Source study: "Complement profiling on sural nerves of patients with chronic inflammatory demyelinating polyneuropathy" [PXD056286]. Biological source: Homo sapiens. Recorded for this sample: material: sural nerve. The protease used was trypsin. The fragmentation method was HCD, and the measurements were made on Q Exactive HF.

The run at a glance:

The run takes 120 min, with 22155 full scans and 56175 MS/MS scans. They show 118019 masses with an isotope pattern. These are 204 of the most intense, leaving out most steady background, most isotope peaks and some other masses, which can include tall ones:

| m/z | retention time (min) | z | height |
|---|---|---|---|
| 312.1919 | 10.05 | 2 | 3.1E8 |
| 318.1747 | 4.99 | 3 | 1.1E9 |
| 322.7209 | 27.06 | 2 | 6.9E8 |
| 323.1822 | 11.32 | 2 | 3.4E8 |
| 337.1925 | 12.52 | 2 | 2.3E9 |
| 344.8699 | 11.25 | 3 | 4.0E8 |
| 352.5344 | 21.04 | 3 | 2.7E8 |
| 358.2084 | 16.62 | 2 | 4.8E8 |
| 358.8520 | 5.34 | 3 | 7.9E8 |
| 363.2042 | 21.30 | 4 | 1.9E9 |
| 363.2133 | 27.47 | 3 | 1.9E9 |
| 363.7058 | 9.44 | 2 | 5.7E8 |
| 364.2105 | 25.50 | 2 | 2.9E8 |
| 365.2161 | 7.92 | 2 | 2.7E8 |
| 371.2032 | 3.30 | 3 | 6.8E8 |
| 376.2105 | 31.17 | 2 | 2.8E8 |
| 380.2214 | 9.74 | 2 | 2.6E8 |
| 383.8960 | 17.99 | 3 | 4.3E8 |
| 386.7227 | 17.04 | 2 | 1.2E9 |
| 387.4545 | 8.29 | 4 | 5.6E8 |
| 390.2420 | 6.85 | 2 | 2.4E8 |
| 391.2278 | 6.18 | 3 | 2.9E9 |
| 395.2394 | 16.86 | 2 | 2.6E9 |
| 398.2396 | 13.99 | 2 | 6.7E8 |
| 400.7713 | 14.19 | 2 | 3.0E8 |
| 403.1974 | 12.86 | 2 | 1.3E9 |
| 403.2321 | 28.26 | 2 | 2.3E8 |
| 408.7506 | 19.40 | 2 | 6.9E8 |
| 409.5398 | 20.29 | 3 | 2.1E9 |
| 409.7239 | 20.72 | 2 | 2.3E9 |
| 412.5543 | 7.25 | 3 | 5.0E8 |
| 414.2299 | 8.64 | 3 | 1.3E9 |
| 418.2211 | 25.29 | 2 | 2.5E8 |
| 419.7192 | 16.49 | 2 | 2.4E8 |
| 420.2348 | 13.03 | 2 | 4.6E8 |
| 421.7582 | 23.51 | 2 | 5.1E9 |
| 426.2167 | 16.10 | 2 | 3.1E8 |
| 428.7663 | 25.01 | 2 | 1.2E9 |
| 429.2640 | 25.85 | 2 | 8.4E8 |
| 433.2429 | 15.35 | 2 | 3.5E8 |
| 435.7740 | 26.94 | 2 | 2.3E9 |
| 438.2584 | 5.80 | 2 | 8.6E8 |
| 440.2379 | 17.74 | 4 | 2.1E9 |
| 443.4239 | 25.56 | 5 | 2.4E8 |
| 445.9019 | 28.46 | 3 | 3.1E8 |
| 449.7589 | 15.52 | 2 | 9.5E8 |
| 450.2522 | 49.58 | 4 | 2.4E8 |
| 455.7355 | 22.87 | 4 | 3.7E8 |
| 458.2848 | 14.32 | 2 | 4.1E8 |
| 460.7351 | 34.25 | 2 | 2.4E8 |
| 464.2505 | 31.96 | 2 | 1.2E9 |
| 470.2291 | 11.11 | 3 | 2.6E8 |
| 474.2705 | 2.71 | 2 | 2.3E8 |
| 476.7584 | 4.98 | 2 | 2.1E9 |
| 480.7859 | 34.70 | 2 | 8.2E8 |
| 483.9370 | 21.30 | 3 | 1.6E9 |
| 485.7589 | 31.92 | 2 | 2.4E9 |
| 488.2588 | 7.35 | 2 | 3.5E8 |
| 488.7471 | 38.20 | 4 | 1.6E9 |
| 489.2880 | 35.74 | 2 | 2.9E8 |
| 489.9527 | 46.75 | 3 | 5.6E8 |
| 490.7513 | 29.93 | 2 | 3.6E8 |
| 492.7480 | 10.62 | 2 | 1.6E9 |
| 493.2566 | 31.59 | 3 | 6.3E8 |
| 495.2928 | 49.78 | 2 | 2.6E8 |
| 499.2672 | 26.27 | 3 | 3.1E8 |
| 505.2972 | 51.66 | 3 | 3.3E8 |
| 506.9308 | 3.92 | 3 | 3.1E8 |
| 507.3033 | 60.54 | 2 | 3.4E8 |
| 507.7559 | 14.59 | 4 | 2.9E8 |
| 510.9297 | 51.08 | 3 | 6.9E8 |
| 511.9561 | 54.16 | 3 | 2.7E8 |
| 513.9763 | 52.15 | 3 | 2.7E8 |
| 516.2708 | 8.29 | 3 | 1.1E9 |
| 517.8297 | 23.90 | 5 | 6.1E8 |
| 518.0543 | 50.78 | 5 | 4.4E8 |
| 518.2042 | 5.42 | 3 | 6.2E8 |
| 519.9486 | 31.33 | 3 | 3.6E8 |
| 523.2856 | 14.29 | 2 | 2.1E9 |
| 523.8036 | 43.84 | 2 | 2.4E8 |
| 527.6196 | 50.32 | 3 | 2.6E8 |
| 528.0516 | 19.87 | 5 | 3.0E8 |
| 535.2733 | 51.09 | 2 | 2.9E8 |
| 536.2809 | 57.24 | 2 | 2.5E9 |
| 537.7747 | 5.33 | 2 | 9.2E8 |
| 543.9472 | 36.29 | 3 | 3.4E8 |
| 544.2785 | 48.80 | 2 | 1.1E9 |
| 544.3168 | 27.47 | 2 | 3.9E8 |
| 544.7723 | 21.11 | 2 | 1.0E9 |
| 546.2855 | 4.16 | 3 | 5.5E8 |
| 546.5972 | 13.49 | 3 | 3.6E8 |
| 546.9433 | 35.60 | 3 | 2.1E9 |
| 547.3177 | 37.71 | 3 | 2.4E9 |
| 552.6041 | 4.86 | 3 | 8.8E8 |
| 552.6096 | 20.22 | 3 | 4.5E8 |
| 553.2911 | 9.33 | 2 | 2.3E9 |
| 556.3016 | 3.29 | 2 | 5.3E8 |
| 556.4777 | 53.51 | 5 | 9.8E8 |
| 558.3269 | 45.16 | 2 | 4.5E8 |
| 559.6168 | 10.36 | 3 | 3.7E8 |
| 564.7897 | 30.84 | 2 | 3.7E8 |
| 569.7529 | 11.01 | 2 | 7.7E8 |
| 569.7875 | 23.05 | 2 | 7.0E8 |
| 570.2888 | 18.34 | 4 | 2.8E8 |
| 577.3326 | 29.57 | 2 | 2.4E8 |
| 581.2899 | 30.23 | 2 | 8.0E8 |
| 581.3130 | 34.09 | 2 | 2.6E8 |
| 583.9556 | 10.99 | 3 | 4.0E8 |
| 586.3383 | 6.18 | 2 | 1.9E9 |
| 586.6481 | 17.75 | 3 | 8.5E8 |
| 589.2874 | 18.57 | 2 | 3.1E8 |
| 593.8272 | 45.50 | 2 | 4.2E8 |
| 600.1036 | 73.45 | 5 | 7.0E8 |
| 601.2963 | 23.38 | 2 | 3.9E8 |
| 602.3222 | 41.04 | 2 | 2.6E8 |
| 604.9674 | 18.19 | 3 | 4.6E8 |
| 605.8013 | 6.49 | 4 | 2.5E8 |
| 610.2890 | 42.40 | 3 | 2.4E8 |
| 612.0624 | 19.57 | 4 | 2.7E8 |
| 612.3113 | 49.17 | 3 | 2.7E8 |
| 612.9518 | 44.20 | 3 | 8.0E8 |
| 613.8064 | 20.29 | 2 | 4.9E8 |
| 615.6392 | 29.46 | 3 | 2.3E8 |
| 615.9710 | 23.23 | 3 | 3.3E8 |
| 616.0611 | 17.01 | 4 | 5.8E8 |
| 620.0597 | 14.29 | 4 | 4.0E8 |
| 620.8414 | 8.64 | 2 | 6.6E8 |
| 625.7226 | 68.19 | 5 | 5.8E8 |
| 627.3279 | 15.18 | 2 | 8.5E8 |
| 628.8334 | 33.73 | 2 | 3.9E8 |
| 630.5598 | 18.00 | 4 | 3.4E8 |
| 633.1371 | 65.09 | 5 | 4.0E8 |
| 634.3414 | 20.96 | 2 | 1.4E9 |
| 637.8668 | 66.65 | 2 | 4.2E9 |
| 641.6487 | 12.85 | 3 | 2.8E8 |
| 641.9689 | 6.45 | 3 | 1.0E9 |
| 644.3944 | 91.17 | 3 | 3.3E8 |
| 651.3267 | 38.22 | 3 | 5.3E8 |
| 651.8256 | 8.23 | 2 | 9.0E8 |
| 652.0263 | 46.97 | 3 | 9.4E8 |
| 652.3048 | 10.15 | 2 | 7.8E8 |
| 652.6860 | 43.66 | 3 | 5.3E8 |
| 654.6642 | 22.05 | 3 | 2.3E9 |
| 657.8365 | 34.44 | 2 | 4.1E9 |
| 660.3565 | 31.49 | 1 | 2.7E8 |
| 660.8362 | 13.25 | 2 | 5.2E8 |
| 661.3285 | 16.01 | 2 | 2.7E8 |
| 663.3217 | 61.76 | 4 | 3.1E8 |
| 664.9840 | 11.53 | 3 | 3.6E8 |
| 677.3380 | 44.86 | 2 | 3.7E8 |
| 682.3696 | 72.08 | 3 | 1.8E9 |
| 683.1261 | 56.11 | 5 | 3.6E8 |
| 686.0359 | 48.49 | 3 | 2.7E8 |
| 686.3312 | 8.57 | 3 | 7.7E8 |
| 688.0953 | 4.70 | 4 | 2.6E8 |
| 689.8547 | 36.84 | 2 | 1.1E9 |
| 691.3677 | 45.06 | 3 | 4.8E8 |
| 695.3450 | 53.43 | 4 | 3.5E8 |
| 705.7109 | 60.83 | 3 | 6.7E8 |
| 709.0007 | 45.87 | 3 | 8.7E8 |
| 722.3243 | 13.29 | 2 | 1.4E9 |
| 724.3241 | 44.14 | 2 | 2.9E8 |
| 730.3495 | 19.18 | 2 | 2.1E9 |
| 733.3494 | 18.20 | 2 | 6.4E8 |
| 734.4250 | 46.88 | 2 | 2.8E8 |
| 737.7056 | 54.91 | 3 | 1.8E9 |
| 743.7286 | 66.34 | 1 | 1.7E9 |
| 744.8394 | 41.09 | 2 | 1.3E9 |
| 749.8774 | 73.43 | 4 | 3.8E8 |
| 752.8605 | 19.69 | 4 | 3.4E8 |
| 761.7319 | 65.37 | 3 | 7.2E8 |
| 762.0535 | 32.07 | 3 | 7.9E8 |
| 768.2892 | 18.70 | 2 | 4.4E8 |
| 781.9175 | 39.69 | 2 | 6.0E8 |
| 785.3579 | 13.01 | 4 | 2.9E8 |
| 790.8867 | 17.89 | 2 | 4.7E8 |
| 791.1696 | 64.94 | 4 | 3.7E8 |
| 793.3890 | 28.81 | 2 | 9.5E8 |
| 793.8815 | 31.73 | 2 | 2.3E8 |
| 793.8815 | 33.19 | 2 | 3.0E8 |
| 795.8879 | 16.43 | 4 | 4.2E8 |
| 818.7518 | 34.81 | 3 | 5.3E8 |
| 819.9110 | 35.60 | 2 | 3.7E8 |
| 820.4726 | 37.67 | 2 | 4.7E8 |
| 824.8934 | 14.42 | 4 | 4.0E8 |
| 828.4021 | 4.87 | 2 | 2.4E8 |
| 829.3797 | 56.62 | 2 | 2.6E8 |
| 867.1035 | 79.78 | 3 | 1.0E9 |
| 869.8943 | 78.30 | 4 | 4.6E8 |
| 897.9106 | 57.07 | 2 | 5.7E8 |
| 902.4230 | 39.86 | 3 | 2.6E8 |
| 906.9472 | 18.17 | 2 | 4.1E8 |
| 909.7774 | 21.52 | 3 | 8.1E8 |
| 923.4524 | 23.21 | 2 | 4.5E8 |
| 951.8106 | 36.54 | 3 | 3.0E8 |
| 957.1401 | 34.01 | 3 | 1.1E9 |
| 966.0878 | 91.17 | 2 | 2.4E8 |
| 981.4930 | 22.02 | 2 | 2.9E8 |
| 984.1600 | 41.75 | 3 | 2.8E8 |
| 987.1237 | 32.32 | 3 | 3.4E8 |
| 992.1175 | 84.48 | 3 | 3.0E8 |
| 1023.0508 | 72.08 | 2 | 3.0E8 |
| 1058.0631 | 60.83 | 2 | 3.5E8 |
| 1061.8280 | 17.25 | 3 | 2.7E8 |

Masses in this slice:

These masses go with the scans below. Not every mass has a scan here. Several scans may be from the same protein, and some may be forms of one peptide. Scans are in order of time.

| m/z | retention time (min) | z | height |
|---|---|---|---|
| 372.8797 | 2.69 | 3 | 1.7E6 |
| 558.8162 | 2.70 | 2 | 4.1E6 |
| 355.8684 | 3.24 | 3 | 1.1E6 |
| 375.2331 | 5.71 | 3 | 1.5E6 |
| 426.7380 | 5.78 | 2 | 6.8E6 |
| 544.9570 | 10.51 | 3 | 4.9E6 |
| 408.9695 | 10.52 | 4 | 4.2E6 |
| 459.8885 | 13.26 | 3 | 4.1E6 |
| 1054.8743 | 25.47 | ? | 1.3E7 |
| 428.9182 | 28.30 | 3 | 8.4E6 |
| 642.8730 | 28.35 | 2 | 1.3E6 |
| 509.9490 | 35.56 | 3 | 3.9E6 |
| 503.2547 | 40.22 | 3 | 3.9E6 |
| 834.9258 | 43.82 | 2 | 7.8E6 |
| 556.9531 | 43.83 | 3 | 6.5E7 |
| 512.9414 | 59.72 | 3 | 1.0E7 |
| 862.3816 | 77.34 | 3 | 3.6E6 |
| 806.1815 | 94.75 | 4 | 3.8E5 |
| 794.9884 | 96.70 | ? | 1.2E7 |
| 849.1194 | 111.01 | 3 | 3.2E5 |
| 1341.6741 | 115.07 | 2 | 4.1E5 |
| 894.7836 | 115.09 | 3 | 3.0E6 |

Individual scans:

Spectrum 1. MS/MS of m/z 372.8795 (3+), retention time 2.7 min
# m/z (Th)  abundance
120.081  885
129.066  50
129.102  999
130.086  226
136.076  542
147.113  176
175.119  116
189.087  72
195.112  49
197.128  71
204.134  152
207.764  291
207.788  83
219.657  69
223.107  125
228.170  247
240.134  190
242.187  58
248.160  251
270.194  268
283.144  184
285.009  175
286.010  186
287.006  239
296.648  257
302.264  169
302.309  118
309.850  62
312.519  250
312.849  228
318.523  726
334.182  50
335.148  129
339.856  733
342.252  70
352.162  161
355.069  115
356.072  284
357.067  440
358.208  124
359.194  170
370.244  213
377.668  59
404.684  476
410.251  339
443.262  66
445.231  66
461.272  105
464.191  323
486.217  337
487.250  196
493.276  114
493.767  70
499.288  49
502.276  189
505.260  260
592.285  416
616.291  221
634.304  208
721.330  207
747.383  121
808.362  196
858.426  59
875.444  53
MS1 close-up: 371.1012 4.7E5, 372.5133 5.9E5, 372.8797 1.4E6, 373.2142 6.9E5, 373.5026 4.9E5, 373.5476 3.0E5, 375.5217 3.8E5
Peptide call: LKQIEEQTK - 99%
From: Moesin (MSN, P26038)
Peak labels:
y1-H2O	129.10
y4	505.26
y2	248.16
y1-NH3	130.09
y5-H2O	616.29
b3	370.24
y5	634.30
y4-H2O	487.25
y8(2+)	502.28
y1	147.11
y3-NH3	359.19
y3-H2O	358.21
y6	747.38
a3	342.25
y7-NH3	858.43
b2	242.19
y7	875.44

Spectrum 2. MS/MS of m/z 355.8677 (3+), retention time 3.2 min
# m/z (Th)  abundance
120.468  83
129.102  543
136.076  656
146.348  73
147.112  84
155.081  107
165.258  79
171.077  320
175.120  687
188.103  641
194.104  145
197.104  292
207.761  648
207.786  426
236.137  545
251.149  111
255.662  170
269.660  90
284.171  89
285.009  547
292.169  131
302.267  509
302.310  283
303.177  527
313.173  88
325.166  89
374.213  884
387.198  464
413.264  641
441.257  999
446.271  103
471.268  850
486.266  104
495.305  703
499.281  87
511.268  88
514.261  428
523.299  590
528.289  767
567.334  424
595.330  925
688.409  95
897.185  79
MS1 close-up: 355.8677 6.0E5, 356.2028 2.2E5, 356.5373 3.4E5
Peptide call: GRVGAPGPAGAR - 99%
From: Collagen alpha-2(I) chain (COL1A2, P08123)
Peak labels:
b5	441.26
b7	595.33
y4	374.21
y5	471.27
y6	528.29
y1	175.12
a5	413.26
y5(2+)	236.14
y3	303.18
a7	567.33
b2-NH3	197.10
internal PG	155.08
b6(2+)	269.66
y7(2+)	313.17

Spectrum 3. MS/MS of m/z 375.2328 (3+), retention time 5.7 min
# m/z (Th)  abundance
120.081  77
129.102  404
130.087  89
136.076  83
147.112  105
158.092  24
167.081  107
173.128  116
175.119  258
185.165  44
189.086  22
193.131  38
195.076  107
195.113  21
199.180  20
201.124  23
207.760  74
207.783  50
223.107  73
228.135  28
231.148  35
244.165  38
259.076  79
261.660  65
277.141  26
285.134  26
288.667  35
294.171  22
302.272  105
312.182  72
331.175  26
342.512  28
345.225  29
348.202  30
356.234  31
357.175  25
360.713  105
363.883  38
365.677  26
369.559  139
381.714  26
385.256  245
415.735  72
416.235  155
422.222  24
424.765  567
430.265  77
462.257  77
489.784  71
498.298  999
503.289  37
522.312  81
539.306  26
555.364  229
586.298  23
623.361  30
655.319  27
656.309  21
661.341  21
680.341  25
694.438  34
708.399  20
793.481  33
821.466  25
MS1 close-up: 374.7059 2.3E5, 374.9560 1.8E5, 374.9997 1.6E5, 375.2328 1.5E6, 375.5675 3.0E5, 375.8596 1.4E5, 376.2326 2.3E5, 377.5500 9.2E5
Peptide call: KFHRPIGLR - 99%
From: Ankyrin-1 (ANK1, P16157)
Peak labels:
y8(2+)	498.30
y7(2+)	424.77
y1	175.12
y5	555.36
parent-NH3(3+)	369.56
Imm-F	120.08
y8-NH3(2+)	489.78
y6-NH3	694.44
y6(2+)	356.23
y3	345.23
internal FH	285.13
y1-NH3	158.09

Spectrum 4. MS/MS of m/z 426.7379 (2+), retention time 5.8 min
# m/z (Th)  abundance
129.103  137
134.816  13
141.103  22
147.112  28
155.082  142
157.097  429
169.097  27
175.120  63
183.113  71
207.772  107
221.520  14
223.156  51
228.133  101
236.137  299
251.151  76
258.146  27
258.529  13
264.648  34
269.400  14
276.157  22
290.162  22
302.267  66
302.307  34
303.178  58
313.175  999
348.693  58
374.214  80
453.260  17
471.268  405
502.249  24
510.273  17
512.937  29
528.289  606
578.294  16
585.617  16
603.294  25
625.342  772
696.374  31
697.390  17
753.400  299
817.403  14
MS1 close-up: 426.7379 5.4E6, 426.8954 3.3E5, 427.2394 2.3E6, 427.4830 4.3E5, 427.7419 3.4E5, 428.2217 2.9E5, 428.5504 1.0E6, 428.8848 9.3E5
Compared with scan 2, this peptide measures about 213.12 Da lighter. Shared peaks include scan 2's y1, y3, y4, y5, y5(2+), y6 and y7(2+). Shifted by that mass: that scan's b5 to 228.13 (b3 here).
Peptide call: VGAPGPAGAR - 99%
From: Collagen alpha-2(I) chain (COL1A2, P08123)
Peak labels:
y7(2+)	313.18
y7	625.34
y6	528.29
b2	157.10
y5	471.27
y5(2+)	236.14
y9	753.40
internal PG	155.08
a2	129.10
b3	228.13
y4	374.21
y1	175.12
y8(2+)	348.69
y3	303.18
y6(2+)	264.65
y8	696.37
internal AP	169.10
internal AP-CO	141.10

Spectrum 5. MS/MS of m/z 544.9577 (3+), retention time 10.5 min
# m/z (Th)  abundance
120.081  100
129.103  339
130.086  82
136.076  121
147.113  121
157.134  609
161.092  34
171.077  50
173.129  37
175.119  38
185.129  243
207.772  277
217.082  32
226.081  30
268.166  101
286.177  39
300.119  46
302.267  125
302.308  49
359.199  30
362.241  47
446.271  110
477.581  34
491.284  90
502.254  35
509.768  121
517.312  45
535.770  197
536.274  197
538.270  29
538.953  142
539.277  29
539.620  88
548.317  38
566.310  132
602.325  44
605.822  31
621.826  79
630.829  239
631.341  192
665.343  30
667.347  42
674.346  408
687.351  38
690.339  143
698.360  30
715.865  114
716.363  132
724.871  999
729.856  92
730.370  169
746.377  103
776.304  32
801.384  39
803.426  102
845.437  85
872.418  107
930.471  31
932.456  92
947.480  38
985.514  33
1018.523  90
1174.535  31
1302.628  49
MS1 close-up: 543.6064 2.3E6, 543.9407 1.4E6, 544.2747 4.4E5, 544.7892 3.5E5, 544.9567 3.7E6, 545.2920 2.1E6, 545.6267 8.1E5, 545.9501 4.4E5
Peptide call: ALTSELANARDESKK - 99%
From: Moesin (MSN, P26038)
Peak labels:
y13(2+)	724.87
a2	157.13
y12(2+)	674.35
y1-H2O	129.10
b2	185.13
y11(2+)	630.83
parent-H2O(3+)	538.95
y10(2+)	566.31
y13-NH3(2+)	716.36
y1	147.11
y9(2+)	509.77
y13-H2O(2+)	715.87
b3-H2O	268.17
y9	1018.52
y4	491.28
y1-NH3	130.09
y11-H2O(2+)	621.83
y3	362.24
b3	286.18
y8	947.48
b5	502.25
internal SE	217.08
y8-NH3	930.47
y12-H2O(2+)	665.34
parent-NH3(3+)	539.28

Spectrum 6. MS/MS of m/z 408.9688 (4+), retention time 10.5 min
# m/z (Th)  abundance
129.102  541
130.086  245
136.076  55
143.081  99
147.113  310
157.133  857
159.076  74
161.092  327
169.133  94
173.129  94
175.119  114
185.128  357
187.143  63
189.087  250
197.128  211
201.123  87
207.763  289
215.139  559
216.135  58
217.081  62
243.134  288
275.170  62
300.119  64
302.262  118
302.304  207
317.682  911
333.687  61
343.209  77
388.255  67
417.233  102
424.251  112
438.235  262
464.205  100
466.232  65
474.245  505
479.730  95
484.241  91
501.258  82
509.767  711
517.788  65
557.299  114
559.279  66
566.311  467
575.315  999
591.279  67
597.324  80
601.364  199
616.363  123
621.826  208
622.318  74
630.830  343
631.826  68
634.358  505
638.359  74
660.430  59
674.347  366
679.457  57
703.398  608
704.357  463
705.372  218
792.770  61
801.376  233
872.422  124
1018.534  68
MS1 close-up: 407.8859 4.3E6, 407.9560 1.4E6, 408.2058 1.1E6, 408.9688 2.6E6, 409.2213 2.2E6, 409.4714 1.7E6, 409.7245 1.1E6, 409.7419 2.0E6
The same neutral mass as scan 5, at another charge and at about the same time. The peaks in common include that scan's b2, y1, y9, y9(2+), y10(2+), y11(2+) and y12(2+).
Peptide call: ALTSELANARDESKK - 99%
From: Moesin (MSN, P26038)
Peak labels:
a2	157.13
y9(2+)	509.77
y1-H2O	129.10
y8(2+)	474.25
y10(2+)	566.31
y12(2+)	674.35
b2	185.13
y11(2+)	630.83
y1	147.11
y1-NH3	130.09
y11-H2O(2+)	621.83
y10-H2O(2+)	557.30
y7(2+)	417.23
b5-H2O	484.24
y9-NH3(2+)	501.26
b6-H2O	597.32
y11-NH3(2+)	622.32
y9	1018.53

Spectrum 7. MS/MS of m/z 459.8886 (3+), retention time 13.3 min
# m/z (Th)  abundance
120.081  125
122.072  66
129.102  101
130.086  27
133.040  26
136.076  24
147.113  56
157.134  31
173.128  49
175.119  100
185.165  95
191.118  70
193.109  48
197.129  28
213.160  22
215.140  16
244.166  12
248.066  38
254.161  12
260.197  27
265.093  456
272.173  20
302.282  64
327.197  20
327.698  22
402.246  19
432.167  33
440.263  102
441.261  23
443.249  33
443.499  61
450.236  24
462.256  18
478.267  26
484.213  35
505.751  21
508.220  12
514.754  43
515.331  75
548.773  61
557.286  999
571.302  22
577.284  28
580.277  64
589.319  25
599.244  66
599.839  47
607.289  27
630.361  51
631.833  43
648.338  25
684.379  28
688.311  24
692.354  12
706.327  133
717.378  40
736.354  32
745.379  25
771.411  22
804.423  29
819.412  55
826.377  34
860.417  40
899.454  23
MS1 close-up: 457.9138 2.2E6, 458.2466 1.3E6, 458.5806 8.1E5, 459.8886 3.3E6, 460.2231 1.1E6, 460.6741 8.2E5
Peptide call: AFMEDN[+0.9840]TKPAPR - 60%
From: Olfactomedin-like protein 1 (OLFML1, Q6UWY5), if the peptide is right
Peak labels:
Imm-F	120.08
y4	440.26
y1	175.12
a2	191.12
y10(2+)	580.28
y9(2+)	514.75
y8(2+)	450.24
y8	899.45
y9-H2O(2+)	505.75
y2	272.17
y2-H2O	254.16

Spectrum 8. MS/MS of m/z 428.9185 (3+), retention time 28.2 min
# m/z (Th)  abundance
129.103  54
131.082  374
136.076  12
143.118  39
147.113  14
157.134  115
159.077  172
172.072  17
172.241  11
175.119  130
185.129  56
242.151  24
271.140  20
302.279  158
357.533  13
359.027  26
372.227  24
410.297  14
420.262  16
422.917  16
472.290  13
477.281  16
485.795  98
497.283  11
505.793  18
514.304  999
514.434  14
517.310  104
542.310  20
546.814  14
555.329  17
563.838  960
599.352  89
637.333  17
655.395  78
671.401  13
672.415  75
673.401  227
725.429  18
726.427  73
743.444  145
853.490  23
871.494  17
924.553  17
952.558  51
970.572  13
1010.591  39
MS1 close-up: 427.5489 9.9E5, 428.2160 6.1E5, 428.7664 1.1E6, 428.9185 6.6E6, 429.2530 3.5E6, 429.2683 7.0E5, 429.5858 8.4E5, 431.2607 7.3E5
Peptide call: SAVGNLALRVER - 99%
From: Olfactomedin-like protein 1 (OLFML1, Q6UWY5)
Peak labels:
y9(2+)	514.30
y10(2+)	563.84
a2	131.08
b2	159.08
y6	743.44
y1	175.12
internal LA-CO	157.13
y8(2+)	485.80
y11(2+)	599.35
y5-NH3	655.40
y5	672.42
b8	726.43
internal LA	185.13
y8-H2O	952.56
y9-NH3	1010.59
y6(2+)	372.23
internal VGN	271.14
y4-NH3	542.31
y6-H2O	725.43
y9-NH3(2+)	505.79
internal GN	172.07
y10-NH3(2+)	555.33
y7-NH3(2+)	420.26
y8-NH3(2+)	477.28
parent-H2O(3+)	422.92
b11-H2O(2+)	546.81
y8	970.57

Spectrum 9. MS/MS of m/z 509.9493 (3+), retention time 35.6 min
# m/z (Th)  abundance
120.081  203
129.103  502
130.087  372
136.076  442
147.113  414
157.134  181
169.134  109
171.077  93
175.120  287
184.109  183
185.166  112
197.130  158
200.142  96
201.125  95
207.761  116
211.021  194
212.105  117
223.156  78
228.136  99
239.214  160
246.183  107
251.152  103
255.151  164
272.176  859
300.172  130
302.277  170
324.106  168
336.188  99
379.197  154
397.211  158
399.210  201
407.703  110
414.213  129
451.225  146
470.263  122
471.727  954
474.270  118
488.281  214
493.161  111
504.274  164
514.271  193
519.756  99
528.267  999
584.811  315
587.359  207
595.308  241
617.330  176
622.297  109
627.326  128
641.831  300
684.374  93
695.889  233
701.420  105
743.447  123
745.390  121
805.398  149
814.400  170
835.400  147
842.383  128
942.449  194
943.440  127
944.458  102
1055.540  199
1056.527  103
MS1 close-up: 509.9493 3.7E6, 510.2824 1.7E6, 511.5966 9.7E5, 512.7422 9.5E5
Peptide call: HLREYQDLLNVK - 99%
From: Vimentin (VIM, P08670) (or a close relative)
Peak labels:
b8(2+)	528.27
b7(2+)	471.73
y1-H2O	129.10
Imm-Y	136.08
y1	147.11
y1-NH3	130.09
b9(2+)	584.81
b10(2+)	641.83
y11(2+)	695.89
b8	1055.54
b7	942.45
parent-NH3(3+)	504.27
b6(2+)	414.21
internal QDLL	470.26
y2	246.18
y6	701.42
b2	251.15
b8-NH3(2+)	519.76
a2	223.16

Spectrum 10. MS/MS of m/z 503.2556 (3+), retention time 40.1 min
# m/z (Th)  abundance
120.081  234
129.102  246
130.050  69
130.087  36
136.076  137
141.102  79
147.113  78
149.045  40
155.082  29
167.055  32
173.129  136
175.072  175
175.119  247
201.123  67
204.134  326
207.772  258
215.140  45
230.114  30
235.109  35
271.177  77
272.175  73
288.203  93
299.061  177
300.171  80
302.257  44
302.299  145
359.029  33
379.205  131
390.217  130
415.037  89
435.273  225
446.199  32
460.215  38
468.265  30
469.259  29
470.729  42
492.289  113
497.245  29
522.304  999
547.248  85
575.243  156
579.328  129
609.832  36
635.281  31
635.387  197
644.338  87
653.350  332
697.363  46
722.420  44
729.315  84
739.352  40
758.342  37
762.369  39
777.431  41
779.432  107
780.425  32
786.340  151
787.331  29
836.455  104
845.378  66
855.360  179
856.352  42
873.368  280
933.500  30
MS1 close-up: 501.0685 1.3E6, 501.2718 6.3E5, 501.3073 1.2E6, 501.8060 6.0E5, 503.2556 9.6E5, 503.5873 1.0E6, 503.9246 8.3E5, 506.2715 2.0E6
Peptide call: DSSREPGGSLSFLR - 99%
From: Ankyrin-1 (ANK1, P16157)
Peak labels:
y4	522.30
y12(2+)	653.35
b9	873.37
y1	175.12
Imm-F	120.08
y3	435.27
y5	635.39
b9-H2O	855.36
a2	175.07
b5	575.24
b8	786.34
internal SL-CO	173.13
y7	779.43
y8	836.46
y2	288.20
y12-H2O(2+)	644.34
a5	547.25
b7	729.32
y2-NH3	271.18
internal SL	201.12
a9	845.38
y6	722.42
b9-NH3	856.35
internal SSRE	460.22
a8	758.34
y11(2+)	609.83
internal SF	235.11
b4	446.20
parent-H2O(3+)	497.25
internal PG	155.08

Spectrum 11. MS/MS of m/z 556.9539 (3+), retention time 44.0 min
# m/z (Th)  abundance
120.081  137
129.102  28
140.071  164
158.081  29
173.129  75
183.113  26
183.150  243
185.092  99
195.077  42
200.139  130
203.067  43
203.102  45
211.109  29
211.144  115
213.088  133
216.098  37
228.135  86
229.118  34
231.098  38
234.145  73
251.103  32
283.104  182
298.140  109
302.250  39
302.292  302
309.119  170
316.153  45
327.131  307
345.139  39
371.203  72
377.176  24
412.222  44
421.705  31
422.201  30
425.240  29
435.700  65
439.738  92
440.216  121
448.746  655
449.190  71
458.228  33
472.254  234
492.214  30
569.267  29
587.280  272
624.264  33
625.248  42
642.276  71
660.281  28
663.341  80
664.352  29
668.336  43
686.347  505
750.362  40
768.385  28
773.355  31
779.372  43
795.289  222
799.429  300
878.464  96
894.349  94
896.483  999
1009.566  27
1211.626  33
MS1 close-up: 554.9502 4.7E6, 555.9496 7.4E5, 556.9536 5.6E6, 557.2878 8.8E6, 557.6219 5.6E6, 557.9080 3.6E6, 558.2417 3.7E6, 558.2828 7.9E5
Peptide call: ETNLDSLPLVDTHSK - 99%
From: Vimentin (VIM, P08670)
Peak labels:
y8	896.48
y8(2+)	448.75
y6	686.35
b3-H2O	327.13
y7	799.43
y5	587.28
internal LP-CO	183.15
y4	472.25
b2-H2O	213.09
internal NL-CO	200.14
b4-H2O	440.22
internal LP	211.14
y8-H2O	878.46
y8-H2O(2+)	439.74
internal NL	228.14
internal PLVDTH	663.34
y2	234.15
y3	371.20
b6-H2O	642.28
a2	203.10
y6-H2O	668.34
internal DS	203.07
b3	345.14
b2	231.10
internal TN	216.10
internal LD	229.12
b4	458.23
y11	1211.63
internal PLVD	425.24
y5-H2O	569.27
b6	660.28
y1-H2O	129.10
y9	1009.57

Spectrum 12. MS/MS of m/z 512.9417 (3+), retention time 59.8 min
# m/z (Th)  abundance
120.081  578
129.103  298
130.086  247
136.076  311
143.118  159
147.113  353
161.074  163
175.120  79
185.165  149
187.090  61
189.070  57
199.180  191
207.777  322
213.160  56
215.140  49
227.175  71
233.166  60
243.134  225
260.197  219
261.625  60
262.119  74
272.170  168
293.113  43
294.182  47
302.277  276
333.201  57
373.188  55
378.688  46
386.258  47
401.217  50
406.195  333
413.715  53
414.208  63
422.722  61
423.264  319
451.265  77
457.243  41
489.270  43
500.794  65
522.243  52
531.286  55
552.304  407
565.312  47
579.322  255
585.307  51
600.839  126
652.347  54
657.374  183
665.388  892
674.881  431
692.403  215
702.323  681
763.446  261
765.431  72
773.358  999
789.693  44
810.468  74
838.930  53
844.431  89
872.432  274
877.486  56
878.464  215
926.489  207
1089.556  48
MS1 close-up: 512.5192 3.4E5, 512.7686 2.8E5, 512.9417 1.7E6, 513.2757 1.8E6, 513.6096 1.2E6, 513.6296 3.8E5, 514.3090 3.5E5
Peptide call: GMLREDAVLEYLK - 99%
From: Moesin (MSN, P26038)
Peak labels:
b7	773.36
y5	665.39
b6	702.32
y11(2+)	674.88
y4	552.30
y1	147.11
internal LEY	406.20
y3	423.26
Imm-Y	136.08
y1-H2O	129.10
b8	872.43
y1-NH3	130.09
internal LE	243.13
y2	260.20
a2	161.07
internal VL-CO	185.17
a8	844.43
b2	189.07
y5(2+)	333.20
internal VL	213.16
y9-H2O(2+)	531.29
internal LE-CO	215.14
internal EY	293.11

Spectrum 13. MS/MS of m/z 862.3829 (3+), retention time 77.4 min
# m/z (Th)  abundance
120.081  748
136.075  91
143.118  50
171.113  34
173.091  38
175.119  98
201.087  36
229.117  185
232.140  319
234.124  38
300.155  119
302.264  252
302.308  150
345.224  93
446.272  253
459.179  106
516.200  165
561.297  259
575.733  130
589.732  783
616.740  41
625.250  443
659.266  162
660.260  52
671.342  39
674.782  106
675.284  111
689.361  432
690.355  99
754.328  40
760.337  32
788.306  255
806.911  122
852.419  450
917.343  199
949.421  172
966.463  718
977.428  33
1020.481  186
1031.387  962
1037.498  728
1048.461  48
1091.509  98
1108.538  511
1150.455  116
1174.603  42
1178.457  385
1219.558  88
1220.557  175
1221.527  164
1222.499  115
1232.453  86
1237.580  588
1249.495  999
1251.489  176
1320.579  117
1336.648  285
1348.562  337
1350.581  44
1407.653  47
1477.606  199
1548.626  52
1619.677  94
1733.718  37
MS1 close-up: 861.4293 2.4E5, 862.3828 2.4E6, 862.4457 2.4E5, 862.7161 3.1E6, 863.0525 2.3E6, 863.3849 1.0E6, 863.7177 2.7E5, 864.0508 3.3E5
Peptide call: [-17.0265]-QMREMEENFAVEAANYQDTIGR - 99%
From: Vimentin (VIM, P08670)
Peak labels:
b10	1249.50
b8	1031.39
b9(2+)	589.73
Imm-F	120.08
y9	1037.50
y8	966.46
y11	1237.58
y10	1108.54
y7	852.42
b10(2+)	625.25
y6	689.36
b9	1178.46
b11	1348.56
y2	232.14
y12	1336.65
y5	561.30
b6	788.31
y4	446.27
b7	917.34
b12	1477.61
y9-NH3	1020.48
internal VE	229.12
y11-NH3	1220.56
b8(2+)	516.20
b5	659.27
internal AVE	300.16
b11(2+) 13C	675.28
b7(2+)	459.18
b11(2+)	674.78
y1	175.12
y10-NH3	1091.51
b14	1619.68
y3	345.22
Imm-Y	136.08
y11-H2O	1219.56
b13	1548.63
internal AV-CO	143.12
b10-NH3(2+)	616.74
y6-H2O	671.34
internal EA-CO	173.09
b15	1733.72
internal EA	201.09
internal AV	171.11

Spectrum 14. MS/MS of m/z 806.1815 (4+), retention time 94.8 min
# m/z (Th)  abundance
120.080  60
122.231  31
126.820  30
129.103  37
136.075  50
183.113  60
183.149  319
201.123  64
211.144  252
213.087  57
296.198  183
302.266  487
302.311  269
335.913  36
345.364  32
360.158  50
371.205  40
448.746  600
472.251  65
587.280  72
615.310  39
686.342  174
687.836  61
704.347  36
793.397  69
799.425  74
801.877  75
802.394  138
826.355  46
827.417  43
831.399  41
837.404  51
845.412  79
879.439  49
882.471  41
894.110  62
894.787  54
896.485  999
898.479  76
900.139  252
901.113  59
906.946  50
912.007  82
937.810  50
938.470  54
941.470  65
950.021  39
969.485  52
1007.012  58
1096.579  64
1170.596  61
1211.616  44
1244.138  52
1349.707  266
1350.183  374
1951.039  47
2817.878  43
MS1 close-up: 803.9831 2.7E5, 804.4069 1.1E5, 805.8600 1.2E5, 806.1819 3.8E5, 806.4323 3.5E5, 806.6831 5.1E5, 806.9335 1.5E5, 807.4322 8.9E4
Peptide call: ISLPLPNFSSLNLRETN[+0.9840]LDSLPLVDTHSK - 40% or ISLPLPNFSSLN[+0.9840]LRETNLDSLPLVDTHSK - 35%
Too few site-determining ions to place the modification firmly.
From: Vimentin (VIM, P08670), if the peptide is right
Peak labels (first sequence):
y8	896.49
y8(2+)	448.75
internal LP-CO	183.15
y24(2+)	1349.71
internal LP	211.14
y24(3+)	900.14
b3-H2O	296.20
y6	686.34
y7	799.43
y5	587.28
y4	472.25
b2	201.12
y10	1096.58
y21(2+)	1170.60
Imm-F	120.08
b2-H2O	183.11
y22(2+)	1244.14
y25(3+)	937.81
y11	1211.62
y3	371.21
y1-H2O	129.10

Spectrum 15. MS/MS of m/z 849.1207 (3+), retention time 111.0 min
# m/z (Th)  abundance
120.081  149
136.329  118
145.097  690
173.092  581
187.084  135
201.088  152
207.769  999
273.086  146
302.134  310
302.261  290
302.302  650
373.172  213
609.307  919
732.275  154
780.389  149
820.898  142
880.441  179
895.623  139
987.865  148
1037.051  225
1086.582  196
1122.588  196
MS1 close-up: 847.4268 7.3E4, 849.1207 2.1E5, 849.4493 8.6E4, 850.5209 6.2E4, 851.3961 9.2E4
Peptide call: TAEAVNFATLLYKELTAVPYMAK isolated at M+1 - 90%
From: Ankyrin-1 (ANK1, P16157)
Peak labels:
y5	609.31
a2	145.10
b2	173.09
b3	302.13
y18(2+)	1037.05
b4	373.17
y19(2+)	1086.58
y10	1122.59
internal AE	201.09
Imm-F	120.08

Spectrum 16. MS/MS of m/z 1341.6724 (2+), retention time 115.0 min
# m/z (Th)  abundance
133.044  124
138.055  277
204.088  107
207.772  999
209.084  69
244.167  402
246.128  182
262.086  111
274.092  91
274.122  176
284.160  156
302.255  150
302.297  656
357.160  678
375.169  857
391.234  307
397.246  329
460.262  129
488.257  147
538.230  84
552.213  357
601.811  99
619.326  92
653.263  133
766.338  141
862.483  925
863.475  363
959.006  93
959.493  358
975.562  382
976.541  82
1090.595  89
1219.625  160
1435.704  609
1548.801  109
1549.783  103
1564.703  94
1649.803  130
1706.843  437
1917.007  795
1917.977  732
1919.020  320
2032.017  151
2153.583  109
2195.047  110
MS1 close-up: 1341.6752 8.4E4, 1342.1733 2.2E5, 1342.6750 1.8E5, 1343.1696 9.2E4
Peptide call: ITC[+57.0215]IYDPLGTISEEDLPNLFFPK - 99%
From: Olfactomedin-like protein 1 (OLFML1, Q6UWY5)
Peak labels:
y7	862.48
b3	375.17
y17	1917.01
b3-H2O	357.16
y12	1435.70
y15	1706.84
y2	244.17
y8	975.56
internal C[+57.0215]IYD	552.21
y3	391.23
internal C[+57.0215]I-CO	246.13
internal C[+57.0215]I	274.12
y10	1219.63
y18	2032.02
b4	488.26
b6	766.34
a4	460.26
Imm-C(cam)	133.04
internal TC[+57.0215]	262.09
y19	2195.05
y13	1548.80
y17(2+)	959.01
internal PNLFF	619.33
y9	1090.60
internal TC[+57.0215]IY	538.23

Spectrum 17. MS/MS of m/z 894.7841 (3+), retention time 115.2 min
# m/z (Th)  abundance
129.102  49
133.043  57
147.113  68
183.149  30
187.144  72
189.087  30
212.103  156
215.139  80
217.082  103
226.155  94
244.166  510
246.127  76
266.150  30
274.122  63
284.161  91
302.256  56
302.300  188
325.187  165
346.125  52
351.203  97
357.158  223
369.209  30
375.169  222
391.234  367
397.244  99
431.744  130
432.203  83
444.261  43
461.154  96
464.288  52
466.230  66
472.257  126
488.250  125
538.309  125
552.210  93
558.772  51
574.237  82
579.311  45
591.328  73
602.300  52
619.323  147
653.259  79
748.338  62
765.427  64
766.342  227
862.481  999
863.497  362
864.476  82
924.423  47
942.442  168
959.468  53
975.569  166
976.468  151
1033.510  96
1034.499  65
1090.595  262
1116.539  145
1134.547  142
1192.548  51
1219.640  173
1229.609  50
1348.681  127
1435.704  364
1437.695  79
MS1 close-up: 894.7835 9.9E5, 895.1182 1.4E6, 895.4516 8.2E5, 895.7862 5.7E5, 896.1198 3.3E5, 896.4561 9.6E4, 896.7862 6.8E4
The same neutral mass as scan 16, in a different charge state and at about the same time. Recurring here: that scan's b6, y2, y3, y7, y8, y9, y10 and y12.
Peptide call: ITC[+57.0215]IYDPLGTISEEDLPNLFFPK - 99%
From: Olfactomedin-like protein 1 (OLFML1, Q6UWY5)
Peak labels:
y7	862.48
y2	244.17
y3	391.23
y12	1435.70
y9	1090.60
b6	766.34
b3-H2O	357.16
b3	375.17
y10	1219.64
y8	975.57
internal LPN	325.19
internal PN	212.10
b8	976.47
internal PNLFF	619.32
b10-H2O	1116.54
b10	1134.55
y7(2+)	431.74
y11	1348.68
internal PNLF	472.26
b4	488.25
y4	538.31
internal SE	217.08
b9	1033.51
internal SEED	461.15
y2-H2O	226.16
internal C[+57.0215]IYD	552.21
b2	215.14
internal C[+57.0215]I-CO	246.13
a2	187.14
y1	147.11
y6	765.43
internal C[+57.0215]I	274.12
b6-H2O	748.34
Imm-C(cam)	133.04
internal SEE	346.13
b11-H2O	1229.61
y1-H2O	129.10
internal SE-CO	189.09

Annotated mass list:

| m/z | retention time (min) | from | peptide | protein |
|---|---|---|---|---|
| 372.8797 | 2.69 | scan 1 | LKQIEEQTK | MSN |
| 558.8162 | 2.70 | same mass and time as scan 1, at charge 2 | LKQIEEQTK | MSN |
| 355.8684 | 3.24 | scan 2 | GRVGAPGPAGAR | COL1A2 |
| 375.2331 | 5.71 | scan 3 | KFHRPIGLR | ANK1 |
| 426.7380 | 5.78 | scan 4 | VGAPGPAGAR | COL1A2 |
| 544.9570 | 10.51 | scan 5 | ALTSELANARDESKK | MSN |
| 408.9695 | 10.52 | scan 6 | ALTSELANARDESKK | MSN |
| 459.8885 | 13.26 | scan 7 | AFMEDN[+0.9840]TKPAPR (uncertain) | OLFML1, if the peptide is right |
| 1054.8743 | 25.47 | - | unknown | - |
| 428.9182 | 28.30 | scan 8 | SAVGNLALRVER | OLFML1 |
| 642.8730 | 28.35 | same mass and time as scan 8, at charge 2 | SAVGNLALRVER | OLFML1 |
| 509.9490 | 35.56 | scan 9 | HLREYQDLLNVK | VIM (or a close relative) |
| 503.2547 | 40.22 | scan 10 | DSSREPGGSLSFLR | ANK1 |
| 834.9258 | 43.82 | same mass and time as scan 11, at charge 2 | ETNLDSLPLVDTHSK | VIM |
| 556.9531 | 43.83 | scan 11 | ETNLDSLPLVDTHSK | VIM |
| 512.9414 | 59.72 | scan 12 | GMLREDAVLEYLK | MSN |
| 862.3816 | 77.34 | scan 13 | [-17.0265]-QMREMEENFAVEAANYQDTIGR | VIM |
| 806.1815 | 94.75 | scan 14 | ISLPLPNFSSLNLRETN[+0.9840]LDSLPLVDTHSK (only a guess) | VIM, if the peptide is right |
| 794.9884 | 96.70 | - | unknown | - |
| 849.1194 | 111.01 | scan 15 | TAEAVNFATLLYKELTAVPYMAK isolated at M+1 | ANK1 |
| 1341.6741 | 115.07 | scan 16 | ITC[+57.0215]IYDPLGTISEEDLPNLFFPK | OLFML1 |
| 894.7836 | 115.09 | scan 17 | ITC[+57.0215]IYDPLGTISEEDLPNLFFPK | OLFML1 |

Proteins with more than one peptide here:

- Scans 1, 5, 6 and 12: 3 peptides of Moesin (MSN, P26038). These scans cover residues 181-193, 351-359 and 524-538 of its 577 residues.
- Scans 2 and 4: 2 peptides of Collagen alpha-2(I) chain (COL1A2, P08123). These scans cover residues 223-234 of its 1366 residues.
- Scans 3, 10 and 15: 3 peptides of Ankyrin-1 (ANK1, P16157). These scans cover residues 1140-1148, 1219-1241 and 1331-1344 of its 1881 residues.
- Scans 8, 16 and 17: 2 peptides of Olfactomedin-like protein 1 (OLFML1, Q6UWY5). These scans cover residues 83-94 and 341-363 of its 402 residues. Scan 7 may belong here too.
- Scans 9, 11 and 13: 3 peptides of Vimentin (VIM, P08670). These scans cover residues 343-364, 379-390 and 425-439 of its 466 residues. 1 of the peptides could also come from a close relative. Scan 14 may belong here too.